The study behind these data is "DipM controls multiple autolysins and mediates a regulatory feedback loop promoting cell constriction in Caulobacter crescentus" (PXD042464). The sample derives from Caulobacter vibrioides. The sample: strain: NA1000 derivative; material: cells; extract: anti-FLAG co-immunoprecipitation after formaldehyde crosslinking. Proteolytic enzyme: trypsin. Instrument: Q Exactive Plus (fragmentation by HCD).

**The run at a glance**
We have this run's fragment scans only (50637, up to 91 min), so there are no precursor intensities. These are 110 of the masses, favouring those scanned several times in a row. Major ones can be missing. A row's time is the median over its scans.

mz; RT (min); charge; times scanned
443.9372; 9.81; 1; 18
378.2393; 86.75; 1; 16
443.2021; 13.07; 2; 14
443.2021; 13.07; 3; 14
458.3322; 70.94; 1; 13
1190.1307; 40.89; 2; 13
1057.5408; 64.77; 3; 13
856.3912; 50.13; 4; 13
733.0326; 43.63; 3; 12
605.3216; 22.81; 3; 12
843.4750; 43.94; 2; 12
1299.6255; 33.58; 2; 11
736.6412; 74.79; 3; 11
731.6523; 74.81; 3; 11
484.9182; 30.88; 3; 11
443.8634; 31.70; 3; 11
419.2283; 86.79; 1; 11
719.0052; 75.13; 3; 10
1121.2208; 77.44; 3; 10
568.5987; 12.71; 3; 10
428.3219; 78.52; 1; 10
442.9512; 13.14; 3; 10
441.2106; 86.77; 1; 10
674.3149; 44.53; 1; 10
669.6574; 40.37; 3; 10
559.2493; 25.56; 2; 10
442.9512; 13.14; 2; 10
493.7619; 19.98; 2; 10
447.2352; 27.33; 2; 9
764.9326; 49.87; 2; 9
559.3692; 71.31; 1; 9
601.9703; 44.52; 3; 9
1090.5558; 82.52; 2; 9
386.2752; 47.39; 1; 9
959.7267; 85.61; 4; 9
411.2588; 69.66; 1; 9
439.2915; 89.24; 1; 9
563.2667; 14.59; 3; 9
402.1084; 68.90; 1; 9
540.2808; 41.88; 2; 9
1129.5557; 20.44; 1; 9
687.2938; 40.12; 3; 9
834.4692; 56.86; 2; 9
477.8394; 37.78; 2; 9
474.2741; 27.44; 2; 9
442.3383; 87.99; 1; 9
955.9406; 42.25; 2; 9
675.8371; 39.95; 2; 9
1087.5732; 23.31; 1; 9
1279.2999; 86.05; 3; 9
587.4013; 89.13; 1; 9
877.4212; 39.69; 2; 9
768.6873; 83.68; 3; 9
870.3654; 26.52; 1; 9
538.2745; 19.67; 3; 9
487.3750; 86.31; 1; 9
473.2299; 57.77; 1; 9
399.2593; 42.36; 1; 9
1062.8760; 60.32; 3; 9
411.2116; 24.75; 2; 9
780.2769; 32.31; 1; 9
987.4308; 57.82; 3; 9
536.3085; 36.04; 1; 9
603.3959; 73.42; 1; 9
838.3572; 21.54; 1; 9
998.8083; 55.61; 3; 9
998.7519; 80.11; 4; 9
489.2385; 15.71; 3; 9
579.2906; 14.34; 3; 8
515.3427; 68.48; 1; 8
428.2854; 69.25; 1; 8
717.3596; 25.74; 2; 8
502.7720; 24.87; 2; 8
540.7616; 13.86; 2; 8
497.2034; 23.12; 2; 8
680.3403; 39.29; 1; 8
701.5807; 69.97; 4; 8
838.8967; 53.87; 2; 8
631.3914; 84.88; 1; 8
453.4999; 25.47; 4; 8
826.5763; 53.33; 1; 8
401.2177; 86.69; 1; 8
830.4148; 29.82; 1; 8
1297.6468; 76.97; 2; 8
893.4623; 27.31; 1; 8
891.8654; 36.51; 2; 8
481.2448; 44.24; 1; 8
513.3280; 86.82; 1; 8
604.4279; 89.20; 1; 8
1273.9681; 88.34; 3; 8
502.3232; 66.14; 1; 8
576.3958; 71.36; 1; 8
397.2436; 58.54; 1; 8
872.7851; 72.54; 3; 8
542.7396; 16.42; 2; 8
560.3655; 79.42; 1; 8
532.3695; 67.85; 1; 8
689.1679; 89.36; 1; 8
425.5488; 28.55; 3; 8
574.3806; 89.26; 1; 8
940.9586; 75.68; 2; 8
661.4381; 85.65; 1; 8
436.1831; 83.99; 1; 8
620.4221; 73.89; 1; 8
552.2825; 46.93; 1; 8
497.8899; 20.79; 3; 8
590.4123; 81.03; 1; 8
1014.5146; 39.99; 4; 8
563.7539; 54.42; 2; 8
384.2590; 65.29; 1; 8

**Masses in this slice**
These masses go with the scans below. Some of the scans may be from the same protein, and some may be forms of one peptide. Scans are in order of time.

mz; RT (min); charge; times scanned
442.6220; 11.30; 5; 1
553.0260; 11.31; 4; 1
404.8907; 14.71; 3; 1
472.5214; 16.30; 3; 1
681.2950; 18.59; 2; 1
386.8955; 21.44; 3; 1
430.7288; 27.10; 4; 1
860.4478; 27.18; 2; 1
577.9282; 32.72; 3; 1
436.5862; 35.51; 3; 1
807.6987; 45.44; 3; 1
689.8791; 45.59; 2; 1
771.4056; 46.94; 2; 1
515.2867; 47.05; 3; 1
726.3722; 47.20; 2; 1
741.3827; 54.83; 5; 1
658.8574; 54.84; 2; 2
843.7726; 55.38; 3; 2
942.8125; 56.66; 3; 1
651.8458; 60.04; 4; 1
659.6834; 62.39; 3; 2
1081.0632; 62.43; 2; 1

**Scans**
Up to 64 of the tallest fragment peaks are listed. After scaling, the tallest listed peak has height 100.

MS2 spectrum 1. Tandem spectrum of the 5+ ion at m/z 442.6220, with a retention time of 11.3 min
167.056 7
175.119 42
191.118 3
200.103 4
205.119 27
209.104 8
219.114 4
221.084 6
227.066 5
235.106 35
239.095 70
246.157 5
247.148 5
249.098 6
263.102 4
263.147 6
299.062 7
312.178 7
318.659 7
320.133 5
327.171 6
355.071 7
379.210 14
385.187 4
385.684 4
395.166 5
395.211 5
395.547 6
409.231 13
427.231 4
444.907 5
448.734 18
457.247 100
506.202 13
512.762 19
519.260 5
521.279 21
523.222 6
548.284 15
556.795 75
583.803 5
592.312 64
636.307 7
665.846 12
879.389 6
Interpretation: LQHAADQDFAAQPNRHPHR [confident]
Source protein: ABC transporter permease (CCNA_01587, A0A0H3C8G6)
Marked peaks:
y1 175.119
y2 312.178
y3 409.231
y3²⁺ 205.119
y7²⁺ 457.247
y9²⁺ 556.795
y10²⁺ 592.312
y10³⁺ 395.211
y11²⁺ 665.846
b3 379.210
b5 521.279
b6 636.307
b6²⁺ 318.659
b8 879.389
y7-NH3²⁺ 448.734
y8-NH3²⁺ 512.762
y9-NH3²⁺ 548.284
y10-NH3²⁺ 583.803
internal FA-CO 191.118
internal AQ 200.103
internal HA 209.104
internal FA 219.114
internal DF-CO 235.106
internal DF 263.102
internal HAAD 395.166
y10³⁺ 13C 395.547

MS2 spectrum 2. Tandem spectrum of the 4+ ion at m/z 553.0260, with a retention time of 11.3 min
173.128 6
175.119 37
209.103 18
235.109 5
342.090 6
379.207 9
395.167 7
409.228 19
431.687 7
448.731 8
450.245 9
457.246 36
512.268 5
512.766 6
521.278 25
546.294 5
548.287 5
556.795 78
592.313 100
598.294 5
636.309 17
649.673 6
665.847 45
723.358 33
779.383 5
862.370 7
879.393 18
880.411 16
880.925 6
Same neutral mass as scan 1, at another charge and at about the same time. The peaks in common include scan 1's b6, b8, y1, y3, y7²⁺, y9²⁺, y10²⁺ and y11²⁺.
Interpretation: LQHAADQDFAAQPNRHPHR [confident]
Source protein: ABC transporter permease (CCNA_01587, A0A0H3C8G6)
Marked peaks:
y1 175.119
y3 409.228
y4 546.294
y7²⁺ 457.246
y9²⁺ 556.795
y10²⁺ 592.313
y11²⁺ 665.847
y12²⁺ 723.358
y15²⁺ 880.411
b3 379.207
b4 450.245
b5 521.278
b6 636.309
b8 879.393
y7-NH3²⁺ 448.731
y8-NH3²⁺ 512.766
y9-NH3²⁺ 548.287
b8-NH3 862.370
b8-NH3²⁺ 431.687
internal HA 209.103
internal HAAD 395.167

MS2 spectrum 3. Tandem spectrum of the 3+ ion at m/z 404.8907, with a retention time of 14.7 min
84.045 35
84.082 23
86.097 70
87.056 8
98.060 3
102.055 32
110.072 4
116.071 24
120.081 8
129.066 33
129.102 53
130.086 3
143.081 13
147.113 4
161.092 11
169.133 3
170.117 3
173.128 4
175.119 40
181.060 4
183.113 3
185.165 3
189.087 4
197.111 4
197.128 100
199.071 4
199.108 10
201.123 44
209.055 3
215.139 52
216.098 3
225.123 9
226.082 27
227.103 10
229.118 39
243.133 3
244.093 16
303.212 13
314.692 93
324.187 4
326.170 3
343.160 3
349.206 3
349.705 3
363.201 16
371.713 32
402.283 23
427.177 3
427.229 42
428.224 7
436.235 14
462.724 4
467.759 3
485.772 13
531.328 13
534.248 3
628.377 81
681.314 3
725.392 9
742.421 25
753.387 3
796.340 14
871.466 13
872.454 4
Interpretation: EIVENPEVKR [confident]
Source protein: Lipopolysaccharide export system ATP-binding protein LptB (CCNA_03714, A0A0H3CCX7)
Marked peaks:
y1 175.119
y2 303.212
y3 402.283
y4 531.328
y5 628.377
y5²⁺ 314.692
y6 742.421
y6²⁺ 371.713
y7 871.466
y7²⁺ 436.235
y8²⁺ 485.772
b2 243.133
y6-NH3 725.392
y6-NH3²⁺ 363.201
y7-H2O²⁺ 427.229
b2-H2O 225.123
b3-H2O 324.187
a1 102.055
a2 215.139
internal PE-CO 199.108
internal VE-CO 201.123
internal EN-CO 216.098
internal EN-H2O 226.082
internal PE 227.103
internal VE 229.118
internal EN 244.093
internal PEV 326.170
internal VEN 343.160
immonium E-H2O 84.045
immonium K-NH3 84.082
immonium L/I 86.097
immonium N 87.056

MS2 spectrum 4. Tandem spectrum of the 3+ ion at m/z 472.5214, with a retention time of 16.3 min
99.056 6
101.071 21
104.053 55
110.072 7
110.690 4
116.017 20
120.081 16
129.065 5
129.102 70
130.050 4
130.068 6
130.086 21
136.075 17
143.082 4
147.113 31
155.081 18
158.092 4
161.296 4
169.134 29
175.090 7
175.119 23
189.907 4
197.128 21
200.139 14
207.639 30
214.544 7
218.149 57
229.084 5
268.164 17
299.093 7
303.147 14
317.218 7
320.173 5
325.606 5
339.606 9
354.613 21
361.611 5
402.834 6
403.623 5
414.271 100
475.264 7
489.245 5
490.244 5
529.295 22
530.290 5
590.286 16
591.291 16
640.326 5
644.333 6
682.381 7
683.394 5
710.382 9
Interpretation: unknown

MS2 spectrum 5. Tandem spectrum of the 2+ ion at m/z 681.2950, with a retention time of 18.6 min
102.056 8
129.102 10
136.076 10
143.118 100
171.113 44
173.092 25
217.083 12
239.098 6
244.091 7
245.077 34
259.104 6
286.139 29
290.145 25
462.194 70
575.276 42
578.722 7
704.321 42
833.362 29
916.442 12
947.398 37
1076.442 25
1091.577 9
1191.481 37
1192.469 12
Interpretation: GLDENEELGDRD [confident]
Source protein: Ribosome maturation factor RimM (rimM, Q9A2B4)
Marked peaks:
y2 290.145
y4 462.194
y5 575.276
y6 704.321
y7 833.362
y8 947.398
y9 1076.442
y10 1191.481
b2 171.113
b3 286.139
a2 143.118
internal DE-CO 217.083
internal EN 244.091
internal DE 245.077
immonium E 102.056

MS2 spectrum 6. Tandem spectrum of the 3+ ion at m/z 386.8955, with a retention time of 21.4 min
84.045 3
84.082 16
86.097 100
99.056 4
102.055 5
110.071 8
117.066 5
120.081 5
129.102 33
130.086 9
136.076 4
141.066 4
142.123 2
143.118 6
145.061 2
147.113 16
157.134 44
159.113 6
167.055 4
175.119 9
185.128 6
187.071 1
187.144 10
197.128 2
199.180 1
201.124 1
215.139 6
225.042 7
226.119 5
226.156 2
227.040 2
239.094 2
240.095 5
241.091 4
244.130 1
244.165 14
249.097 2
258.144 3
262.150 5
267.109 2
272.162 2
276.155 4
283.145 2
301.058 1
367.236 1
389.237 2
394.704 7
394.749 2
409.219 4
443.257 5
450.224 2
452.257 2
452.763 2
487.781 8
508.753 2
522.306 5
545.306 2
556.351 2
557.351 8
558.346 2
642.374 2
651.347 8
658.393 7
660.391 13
Interpretation: AIADKGLTLEK [confident]
Source protein: Zn-dependent hydrolase, glyoxalase II family (CCNA_01241, A0A0H3C7G9)
Marked peaks:
y1 147.113
y2 276.155
y3 389.237
y6 660.391
y7²⁺ 394.749
y8²⁺ 452.257
y9²⁺ 487.781
b2 185.128
y1-H2O 129.102
y1-NH3 130.086
y2-H2O 258.144
y6-H2O 642.374
y8-H2O²⁺ 443.257
a2 157.134
internal AD 187.071
internal LT-CO 187.144
internal LT-H2O 197.128
internal LT 215.139
internal DK 244.130
internal GLT 272.162
immonium E-H2O 84.045
immonium K-NH3 84.082
immonium L/I 86.097
immonium E 102.055
y8²⁺ 13C 452.763

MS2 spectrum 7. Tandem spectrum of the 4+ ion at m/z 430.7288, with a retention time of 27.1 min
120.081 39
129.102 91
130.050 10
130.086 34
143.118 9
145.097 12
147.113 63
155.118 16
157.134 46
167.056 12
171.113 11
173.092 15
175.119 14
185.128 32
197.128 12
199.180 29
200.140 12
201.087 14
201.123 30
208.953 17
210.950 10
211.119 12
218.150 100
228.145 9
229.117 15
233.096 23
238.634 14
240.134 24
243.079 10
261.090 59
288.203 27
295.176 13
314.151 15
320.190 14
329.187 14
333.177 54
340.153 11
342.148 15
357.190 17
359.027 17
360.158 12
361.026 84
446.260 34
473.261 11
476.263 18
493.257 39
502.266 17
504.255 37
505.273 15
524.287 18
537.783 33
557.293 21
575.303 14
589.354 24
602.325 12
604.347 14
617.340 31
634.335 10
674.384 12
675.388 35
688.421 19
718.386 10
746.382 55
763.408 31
Interpretation: AREFLEKEAAELDAK [confident]
Source protein: Transcription termination/antitermination protein NusA (nusA, A0A0H3C3M7)
Marked peaks:
y1 147.113
y2 218.150
y3 333.177
y4 446.260
y5 575.303
b2 228.145
b3 357.190
b4 504.255
b5 617.340
b6 746.382
b8²⁺ 502.266
b9²⁺ 537.783
y1-H2O 129.102
y1-NH3 130.086
y2-H2O 200.140
y2-NH3 201.123
y5-H2O 557.293
b2-NH3 211.119
b8-H2O²⁺ 493.257
a4 476.263
a6 718.386
internal EA-CO 173.092
internal EA 201.087
internal LD 229.117
immonium F 120.081

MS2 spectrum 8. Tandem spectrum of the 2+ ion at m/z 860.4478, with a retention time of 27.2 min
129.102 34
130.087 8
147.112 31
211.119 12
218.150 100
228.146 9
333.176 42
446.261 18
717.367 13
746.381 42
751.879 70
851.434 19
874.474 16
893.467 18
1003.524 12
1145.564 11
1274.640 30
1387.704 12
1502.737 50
The same neutral mass as scan 7, in a different charge state and at about the same time. Shared peaks include that scan's b2, b6, y1, y2, y3 and y4.
Interpretation: AREFLEKEAAELDAK [confident]
Source protein: Transcription termination/antitermination protein NusA (nusA, A0A0H3C3M7)
Marked peaks:
y1 147.112
y2 218.150
y3 333.176
y4 446.261
y7 717.367
b2 228.146
b6 746.381
b7 874.474
b8 1003.524
b11 1274.640
b12 1387.704
b13 1502.737
b13²⁺ 751.879
y1-H2O 129.102
y1-NH3 130.087
b2-NH3 211.119
precursor-H2O²⁺ 851.434

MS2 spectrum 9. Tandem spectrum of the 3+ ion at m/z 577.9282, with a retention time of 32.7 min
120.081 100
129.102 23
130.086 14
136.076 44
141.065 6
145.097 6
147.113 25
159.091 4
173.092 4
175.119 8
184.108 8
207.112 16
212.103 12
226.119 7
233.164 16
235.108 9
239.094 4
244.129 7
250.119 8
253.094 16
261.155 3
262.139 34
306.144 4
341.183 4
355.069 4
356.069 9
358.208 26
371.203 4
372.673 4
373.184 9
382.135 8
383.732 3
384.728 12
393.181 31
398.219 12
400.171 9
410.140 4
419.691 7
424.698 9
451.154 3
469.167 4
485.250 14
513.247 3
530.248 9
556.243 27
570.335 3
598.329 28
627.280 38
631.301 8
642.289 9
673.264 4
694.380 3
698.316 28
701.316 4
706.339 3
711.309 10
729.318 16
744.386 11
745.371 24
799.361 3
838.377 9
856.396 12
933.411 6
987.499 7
Interpretation: FIHDESFGTAAYMDK [confident]
Source protein: Ribosome-binding factor A (rbfA, B8GWZ3)
Marked peaks:
y1 147.113
y2 262.139
y3 393.181
y4 556.243
y5 627.280
y6 698.316
y7 799.361
y8 856.396
b3 398.219
b4 513.247
b5 642.289
b6 729.318
b8 933.411
y1-H2O 129.102
y1-NH3 130.086
y2-H2O 244.129
y8-H2O 838.377
y8-H2O²⁺ 419.691
b6-H2O 711.309
a2 233.164
a4 485.250
internal TA-CO 145.097
internal TA 173.092
internal SF-CO 207.112
internal SF 235.108
internal HD 253.094
internal FGT 306.144
internal HDE 382.135
internal YMD 410.140
internal HDES 469.167
immonium F 120.081
immonium Y 136.076

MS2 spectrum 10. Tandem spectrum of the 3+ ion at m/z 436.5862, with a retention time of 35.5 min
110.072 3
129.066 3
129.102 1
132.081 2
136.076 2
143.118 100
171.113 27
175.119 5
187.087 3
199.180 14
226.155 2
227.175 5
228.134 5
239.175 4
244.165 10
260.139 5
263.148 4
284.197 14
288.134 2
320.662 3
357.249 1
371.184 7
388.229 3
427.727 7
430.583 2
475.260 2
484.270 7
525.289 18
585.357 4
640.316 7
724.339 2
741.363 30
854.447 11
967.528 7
Interpretation: GIGILITDHNVR [confident]
Source protein: Lipopolysaccharide export system ATP-binding protein LptB (CCNA_03714, A0A0H3CCX7)
Marked peaks:
y1 175.119
y3 388.229
y4 525.289
y4²⁺ 263.148
y5 640.316
y5²⁺ 320.662
y6 741.363
y6²⁺ 371.184
y7 854.447
y7²⁺ 427.727
y8 967.528
y8²⁺ 484.270
b2 171.113
b3 228.134
y6-NH3 724.339
y8-H2O²⁺ 475.260
a2 143.118
precursor-H2O³⁺ 430.583
internal IL-CO 199.180
internal IL 227.175
internal IGI 284.197
immonium H 110.072

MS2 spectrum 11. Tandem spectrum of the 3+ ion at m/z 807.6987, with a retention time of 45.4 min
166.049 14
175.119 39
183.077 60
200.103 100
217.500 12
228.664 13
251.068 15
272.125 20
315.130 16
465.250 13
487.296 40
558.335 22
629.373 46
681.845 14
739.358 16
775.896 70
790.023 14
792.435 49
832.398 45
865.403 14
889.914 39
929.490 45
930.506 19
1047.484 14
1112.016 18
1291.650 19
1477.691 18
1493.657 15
Interpretation: AQEDAQDWDASFQHYAAGAAIR [confident]
Source protein: Tetratricopeptide repeat family protein (CCNA_03228, A0A0H3CBU7)
Marked peaks:
y1 175.119
y5 487.296
y6 558.335
y7 629.373
y8 792.435
y9 929.490
y9²⁺ 465.250
y12 1291.650
y13²⁺ 681.845
y14²⁺ 739.358
y15²⁺ 832.398
y16²⁺ 889.914
b2 200.103
b2-NH3 183.077
internal DAQ 315.130

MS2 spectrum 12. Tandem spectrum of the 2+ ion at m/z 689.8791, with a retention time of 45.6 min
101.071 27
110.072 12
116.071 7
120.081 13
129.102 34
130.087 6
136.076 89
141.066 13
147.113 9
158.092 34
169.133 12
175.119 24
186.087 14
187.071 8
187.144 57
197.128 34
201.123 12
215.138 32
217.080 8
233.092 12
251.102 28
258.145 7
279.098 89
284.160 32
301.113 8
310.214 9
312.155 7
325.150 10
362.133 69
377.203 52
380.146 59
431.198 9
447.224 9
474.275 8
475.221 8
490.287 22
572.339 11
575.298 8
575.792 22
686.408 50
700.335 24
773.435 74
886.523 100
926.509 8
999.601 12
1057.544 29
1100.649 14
Interpretation: YDTILSPVITEK [confident]
Source protein: Large ribosomal subunit protein uL23 (rplW, B8H4D6)
Marked peaks:
y1 147.113
y3 377.203
y4 490.287
y6 686.408
y7 773.435
y8 886.523
y9 999.601
y10 1100.649
b2 279.098
b3 380.146
y1-H2O 129.102
y1-NH3 130.087
y2-H2O 258.145
b3-H2O 362.133
b4-H2O 475.221
a2 251.102
internal PV-CO 169.133
internal TI-CO 187.144
internal PV 197.128
internal LS 201.123
internal TI 215.138
internal DT 217.080
internal SPV 284.160
internal PVI 310.214
immonium Y 136.076

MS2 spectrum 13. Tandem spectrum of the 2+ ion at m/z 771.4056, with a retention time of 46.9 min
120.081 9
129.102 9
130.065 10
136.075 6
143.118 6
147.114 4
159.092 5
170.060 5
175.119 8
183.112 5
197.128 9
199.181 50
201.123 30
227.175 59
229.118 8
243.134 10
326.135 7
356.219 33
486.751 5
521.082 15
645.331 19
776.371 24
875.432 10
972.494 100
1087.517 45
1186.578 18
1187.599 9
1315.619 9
Interpretation: LLEVDPVMAAEQAR [confident]
Source protein: Tetratricopeptide repeat family protein (CCNA_03228, A0A0H3CBU7)
Marked peaks:
y1 175.119
y6 645.331
y7 776.371
y8 875.432
y9 972.494
y9²⁺ 486.751
y10 1087.517
y11 1186.578
y12 1315.619
b2 227.175
b3 356.219
a2 199.181
internal PV 197.128
internal EV-CO 201.123
internal EV 229.118
internal LE 243.134

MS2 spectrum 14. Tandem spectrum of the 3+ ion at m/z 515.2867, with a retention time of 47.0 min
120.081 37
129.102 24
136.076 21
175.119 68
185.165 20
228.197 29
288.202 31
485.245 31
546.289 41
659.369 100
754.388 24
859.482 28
Interpretation: AREQVTSILEELR [confident]
Source protein: Lipopolysaccharide export system ATP-binding protein LptB (CCNA_03714, A0A0H3CCX7)
Marked peaks:
y1 175.119
y2 288.202
y4 546.289
y5 659.369
y7 859.482
b4 485.245
b7-H2O 754.388

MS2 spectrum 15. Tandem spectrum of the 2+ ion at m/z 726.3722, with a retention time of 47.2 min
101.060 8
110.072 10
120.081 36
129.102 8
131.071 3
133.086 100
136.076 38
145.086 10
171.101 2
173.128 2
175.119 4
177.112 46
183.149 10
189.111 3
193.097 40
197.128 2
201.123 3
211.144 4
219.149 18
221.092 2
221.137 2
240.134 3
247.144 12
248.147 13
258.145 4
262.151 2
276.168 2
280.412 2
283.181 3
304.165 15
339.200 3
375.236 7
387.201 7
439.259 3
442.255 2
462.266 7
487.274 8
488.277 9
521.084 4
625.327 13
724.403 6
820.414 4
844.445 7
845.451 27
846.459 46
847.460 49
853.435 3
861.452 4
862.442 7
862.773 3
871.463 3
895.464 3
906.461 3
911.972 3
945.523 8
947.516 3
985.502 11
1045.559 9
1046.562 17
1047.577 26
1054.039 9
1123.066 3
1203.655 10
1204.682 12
Interpretation: unassigned

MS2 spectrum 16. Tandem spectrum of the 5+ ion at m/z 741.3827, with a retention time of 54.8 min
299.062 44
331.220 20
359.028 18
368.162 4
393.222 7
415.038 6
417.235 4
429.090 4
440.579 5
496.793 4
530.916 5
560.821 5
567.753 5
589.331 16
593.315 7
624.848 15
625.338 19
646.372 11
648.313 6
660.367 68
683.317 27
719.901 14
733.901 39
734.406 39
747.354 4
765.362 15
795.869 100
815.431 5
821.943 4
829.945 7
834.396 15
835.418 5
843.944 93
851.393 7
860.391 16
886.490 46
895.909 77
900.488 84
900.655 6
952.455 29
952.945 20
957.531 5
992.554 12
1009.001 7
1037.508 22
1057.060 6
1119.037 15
Interpretation: RRPQGANVLQGAAFYGLIAEPQPVMASDGDFDRR [probable]
Source protein: EF-hand domain protein (CCNA_01238, A0A0H3C8Y9)
Marked peaks:
y2 331.220
y4 593.315
y6 765.362
y12²⁺ 683.317
y13²⁺ 747.354
y14²⁺ 795.869
y14³⁺ 530.916
y15²⁺ 860.391
y16²⁺ 895.909
y17²⁺ 952.455
y18²⁺ 1009.001
y19²⁺ 1037.508
y20²⁺ 1119.037
b9²⁺ 496.793
b10²⁺ 560.821
b11²⁺ 589.331
b11³⁺ 393.222
b12²⁺ 624.848
b13²⁺ 660.367
b13³⁺ 440.579
b14²⁺ 733.901
b15²⁺ 815.431
b16²⁺ 843.944
b17²⁺ 900.488
b19²⁺ 992.554
b20²⁺ 1057.060
y15-H2O²⁺ 851.393
internal FYG 368.162
b14²⁺ 13C 734.406

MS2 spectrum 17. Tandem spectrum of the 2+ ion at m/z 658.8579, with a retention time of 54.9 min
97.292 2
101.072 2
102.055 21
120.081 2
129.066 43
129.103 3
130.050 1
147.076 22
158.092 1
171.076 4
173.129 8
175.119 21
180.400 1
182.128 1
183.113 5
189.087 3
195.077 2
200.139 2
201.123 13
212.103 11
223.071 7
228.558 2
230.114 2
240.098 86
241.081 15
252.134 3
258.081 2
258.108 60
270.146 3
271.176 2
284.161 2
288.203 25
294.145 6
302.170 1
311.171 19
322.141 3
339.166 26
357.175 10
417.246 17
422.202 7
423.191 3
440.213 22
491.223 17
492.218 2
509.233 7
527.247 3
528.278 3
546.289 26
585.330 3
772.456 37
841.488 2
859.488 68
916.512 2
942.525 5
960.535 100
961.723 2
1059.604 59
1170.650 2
Compared with scan 14, this peptide measures about 227.14 Da lighter. Shared peaks include scan 14's y1, y2, y4 and y7. Shifted by that mass: scan 14's b4 to 258.108 (b2 here).
Interpretation: EQVTSILEELR [confident]
Source protein: Lipopolysaccharide export system ATP-binding protein LptB (CCNA_03714, A0A0H3CCX7)
Marked peaks:
y1 175.119
y2 288.203
y3 417.246
y4 546.289
y6 772.456
y7 859.488
y8 960.535
y9 1059.604
b2 258.108
b3 357.175
y1-NH3 158.092
y2-NH3 271.176
y4-H2O 528.278
y8-H2O 942.525
y10-H2O²⁺ 585.330
b2-H2O 240.098
b2-NH3 241.081
b3-H2O 339.166
b4-H2O 440.213
b5-H2O 527.247
a1 102.055
a2 230.114
internal TS-H2O 171.076
internal VT-CO 173.129
internal VT-H2O 183.113
internal TS 189.087
internal VT 201.123
internal TSI-H2O 284.161
internal TSI 302.170
immonium Q 101.072

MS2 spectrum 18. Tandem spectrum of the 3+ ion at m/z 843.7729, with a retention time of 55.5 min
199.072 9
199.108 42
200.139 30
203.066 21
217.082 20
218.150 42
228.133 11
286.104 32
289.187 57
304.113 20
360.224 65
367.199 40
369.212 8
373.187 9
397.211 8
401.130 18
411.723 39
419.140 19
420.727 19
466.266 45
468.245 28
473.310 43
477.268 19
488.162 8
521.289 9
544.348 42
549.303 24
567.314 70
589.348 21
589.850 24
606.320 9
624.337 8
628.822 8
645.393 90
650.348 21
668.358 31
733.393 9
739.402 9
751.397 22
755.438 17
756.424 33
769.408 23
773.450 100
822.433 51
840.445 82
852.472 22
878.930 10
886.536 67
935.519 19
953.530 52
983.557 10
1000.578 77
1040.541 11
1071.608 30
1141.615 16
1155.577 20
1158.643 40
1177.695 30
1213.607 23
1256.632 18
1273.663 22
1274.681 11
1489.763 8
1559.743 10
Interpretation: none found

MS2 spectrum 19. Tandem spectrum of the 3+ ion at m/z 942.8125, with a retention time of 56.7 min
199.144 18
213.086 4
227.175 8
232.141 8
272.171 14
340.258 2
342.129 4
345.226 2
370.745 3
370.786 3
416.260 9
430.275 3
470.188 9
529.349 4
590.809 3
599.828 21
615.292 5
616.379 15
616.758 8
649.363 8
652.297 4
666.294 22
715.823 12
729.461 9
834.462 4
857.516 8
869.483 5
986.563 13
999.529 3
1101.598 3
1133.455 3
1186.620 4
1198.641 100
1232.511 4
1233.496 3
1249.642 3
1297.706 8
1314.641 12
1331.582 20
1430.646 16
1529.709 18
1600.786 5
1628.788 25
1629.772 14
Interpretation: VVMDEEDERVEVVVPDEQLSLAIGR [confident]
Source protein: Transcription termination/antitermination protein NusA (nusA, A0A0H3C3M7)
Marked peaks:
y2 232.141
y3 345.226
y4 416.260
y5 529.349
y6 616.379
y7 729.461
y8 857.516
y9 986.563
y10 1101.598
y11 1198.641
y11²⁺ 599.828
y12 1297.706
y12²⁺ 649.363
y23²⁺ 1314.641
b2 199.144
b11 1331.582
b11²⁺ 666.294
b12 1430.646
b12²⁺ 715.823
b13 1529.709
b14 1628.788
y11-H2O²⁺ 590.809
a14 1600.786
internal PD 213.086
internal PDE 342.129
internal PDEQ 470.188

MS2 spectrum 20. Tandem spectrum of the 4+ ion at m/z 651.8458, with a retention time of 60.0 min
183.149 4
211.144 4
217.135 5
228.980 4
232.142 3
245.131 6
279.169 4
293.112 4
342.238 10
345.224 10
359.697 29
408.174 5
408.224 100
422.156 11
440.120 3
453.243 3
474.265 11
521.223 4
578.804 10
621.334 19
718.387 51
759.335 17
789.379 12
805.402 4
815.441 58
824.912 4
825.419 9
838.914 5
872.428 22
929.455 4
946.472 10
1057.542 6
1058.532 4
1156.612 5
Interpretation: TWRDAEIGKVYEEVLPPFEIGR [probable]
Source protein: Transcription termination/antitermination protein NusA (nusA, A0A0H3C3M7)
Marked peaks:
y2 232.142
y3 345.224
y4 474.265
y5 621.334
y6 718.387
y6²⁺ 359.697
y7 815.441
y7²⁺ 408.224
b6 759.335
b7 872.428
b8 929.455
b9 1057.542
b10 1156.612
b10²⁺ 578.804
b13²⁺ 789.379
b14²⁺ 838.914
internal LP-CO 183.149
internal LP 211.144
internal PF-CO 217.135
internal PF 245.131
internal YE 293.112
internal YEE 422.156
internal VYEE 521.223

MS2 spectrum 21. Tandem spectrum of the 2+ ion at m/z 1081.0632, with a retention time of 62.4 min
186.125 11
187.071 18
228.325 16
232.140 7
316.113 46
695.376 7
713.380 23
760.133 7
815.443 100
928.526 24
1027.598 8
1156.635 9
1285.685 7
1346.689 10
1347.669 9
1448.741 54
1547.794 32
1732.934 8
Relative to scan 20, this peptide measures about 443.24 Da lighter. The peaks in common include scan 20's y2 and y7. Moved by the same mass: scan 20's b10 to 713.380 (b7 here).
Interpretation: DAEIGKVYEEVLPPFEIGR [confident]
Source protein: Transcription termination/antitermination protein NusA (nusA, A0A0H3C3M7)
Marked peaks:
y2 232.140
y7 815.443
y8 928.526
y9 1027.598
y10 1156.635
y11 1285.685
y12 1448.741
y13 1547.794
y15 1732.934
b2 187.071
b3 316.113
b7 713.380
b12 1346.689
b7-H2O 695.376
internal GK 186.125

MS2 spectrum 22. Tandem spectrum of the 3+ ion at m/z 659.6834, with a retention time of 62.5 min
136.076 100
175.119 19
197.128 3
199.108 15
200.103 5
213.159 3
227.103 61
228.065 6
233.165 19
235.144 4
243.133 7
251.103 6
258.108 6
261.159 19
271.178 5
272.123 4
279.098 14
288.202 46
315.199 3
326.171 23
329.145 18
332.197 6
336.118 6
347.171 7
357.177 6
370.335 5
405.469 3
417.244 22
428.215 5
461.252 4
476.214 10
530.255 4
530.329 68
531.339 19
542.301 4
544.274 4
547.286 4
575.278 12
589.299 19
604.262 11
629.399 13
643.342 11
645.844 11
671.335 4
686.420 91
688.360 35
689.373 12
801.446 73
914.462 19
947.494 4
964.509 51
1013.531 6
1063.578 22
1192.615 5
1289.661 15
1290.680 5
Interpretation: LFAQEVPEVYDGVIEIR [confident]
Source protein: Transcription termination/antitermination protein NusA (nusA, A0A0H3C3M7)
Marked peaks:
y1 175.119
y2 288.202
y3 417.244
y4 530.329
y5 629.399
y5²⁺ 315.199
y6 686.420
y7 801.446
y8 964.509
y9 1063.578
y10 1192.615
y11 1289.661
b2 261.159
b3 332.197
b5 589.299
b6 688.360
b8 914.462
b9 1013.531
y2-NH3 271.178
y8-NH3 947.494
b6-NH3 671.335
a2 233.165
internal VP 197.128
internal PE-CO 199.108
internal AQ 200.103
internal VI 213.159
internal PE 227.103
internal IE 243.133
internal YD-CO 251.103
internal QE 258.108
internal DGV 272.123
internal YD 279.098
internal EVP 326.171
internal AQE 329.145
internal YDG 336.118
internal FAQ 347.171
internal QEV 357.177
internal AQEV 428.215
internal FAQE 476.214
internal PEVYD 604.262
immonium Y 136.076

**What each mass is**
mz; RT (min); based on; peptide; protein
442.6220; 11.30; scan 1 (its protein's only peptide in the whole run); LQHAADQDFAAQPNRHPHR; ABC transporter permease (A0A0H3C8G6) (rests on one peptide)
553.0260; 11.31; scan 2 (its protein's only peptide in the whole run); LQHAADQDFAAQPNRHPHR; ABC transporter permease (A0A0H3C8G6) (rests on one peptide)
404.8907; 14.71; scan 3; EIVENPEVKR; Lipopolysaccharide export system ATP-binding protein LptB (A0A0H3CCX7)
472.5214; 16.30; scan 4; not assigned; -
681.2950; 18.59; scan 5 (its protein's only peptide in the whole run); GLDENEELGDRD; rimM (rests on one peptide)
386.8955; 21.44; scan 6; AIADKGLTLEK; Zn-dependent hydrolase, glyoxalase II family (A0A0H3C7G9)
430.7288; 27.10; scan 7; AREFLEKEAAELDAK; nusA
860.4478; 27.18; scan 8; AREFLEKEAAELDAK; nusA
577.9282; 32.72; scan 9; FIHDESFGTAAYMDK; rbfA
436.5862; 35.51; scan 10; GIGILITDHNVR; Lipopolysaccharide export system ATP-binding protein LptB (A0A0H3CCX7)
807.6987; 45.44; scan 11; AQEDAQDWDASFQHYAAGAAIR; Tetratricopeptide repeat family protein (A0A0H3CBU7)
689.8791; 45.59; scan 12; YDTILSPVITEK; rplW
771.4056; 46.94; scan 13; LLEVDPVMAAEQAR; Tetratricopeptide repeat family protein (A0A0H3CBU7)
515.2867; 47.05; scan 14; AREQVTSILEELR; Lipopolysaccharide export system ATP-binding protein LptB (A0A0H3CCX7)
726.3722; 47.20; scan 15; not assigned; -
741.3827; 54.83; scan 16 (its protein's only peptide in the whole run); RRPQGANVLQGAAFYGLIAEPQPVMASDGDFDRR; EF-hand domain protein (A0A0H3C8Y9) (rests on one peptide)
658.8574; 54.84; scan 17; EQVTSILEELR; Lipopolysaccharide export system ATP-binding protein LptB (A0A0H3CCX7)
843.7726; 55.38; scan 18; not assigned; -
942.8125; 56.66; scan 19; VVMDEEDERVEVVVPDEQLSLAIGR; nusA
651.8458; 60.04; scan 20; TWRDAEIGKVYEEVLPPFEIGR; nusA
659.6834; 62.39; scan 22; LFAQEVPEVYDGVIEIR; nusA
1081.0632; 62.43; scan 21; DAEIGKVYEEVLPPFEIGR; nusA

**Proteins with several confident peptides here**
- Scans 3, 10, 14 and 17: 4 peptides of Lipopolysaccharide export system ATP-binding protein LptB (CCNA_03714, A0A0H3CCX7). These scans cover residues 120-132, 193-204 and 229-238 of its 252 residues.
- Scans 7, 8, 19, 20, 21 and 22: 5 peptides of Transcription termination/antitermination protein NusA (nusA, A0A0H3C3M7). These scans cover residues 93-114, 217-233, 305-329 and 419-433 of its 548 residues.
- Scans 11 and 13: 2 peptides of Tetratricopeptide repeat family protein (CCNA_03228, A0A0H3CBU7). These scans cover residues 22-35 and 361-382 of its 673 residues.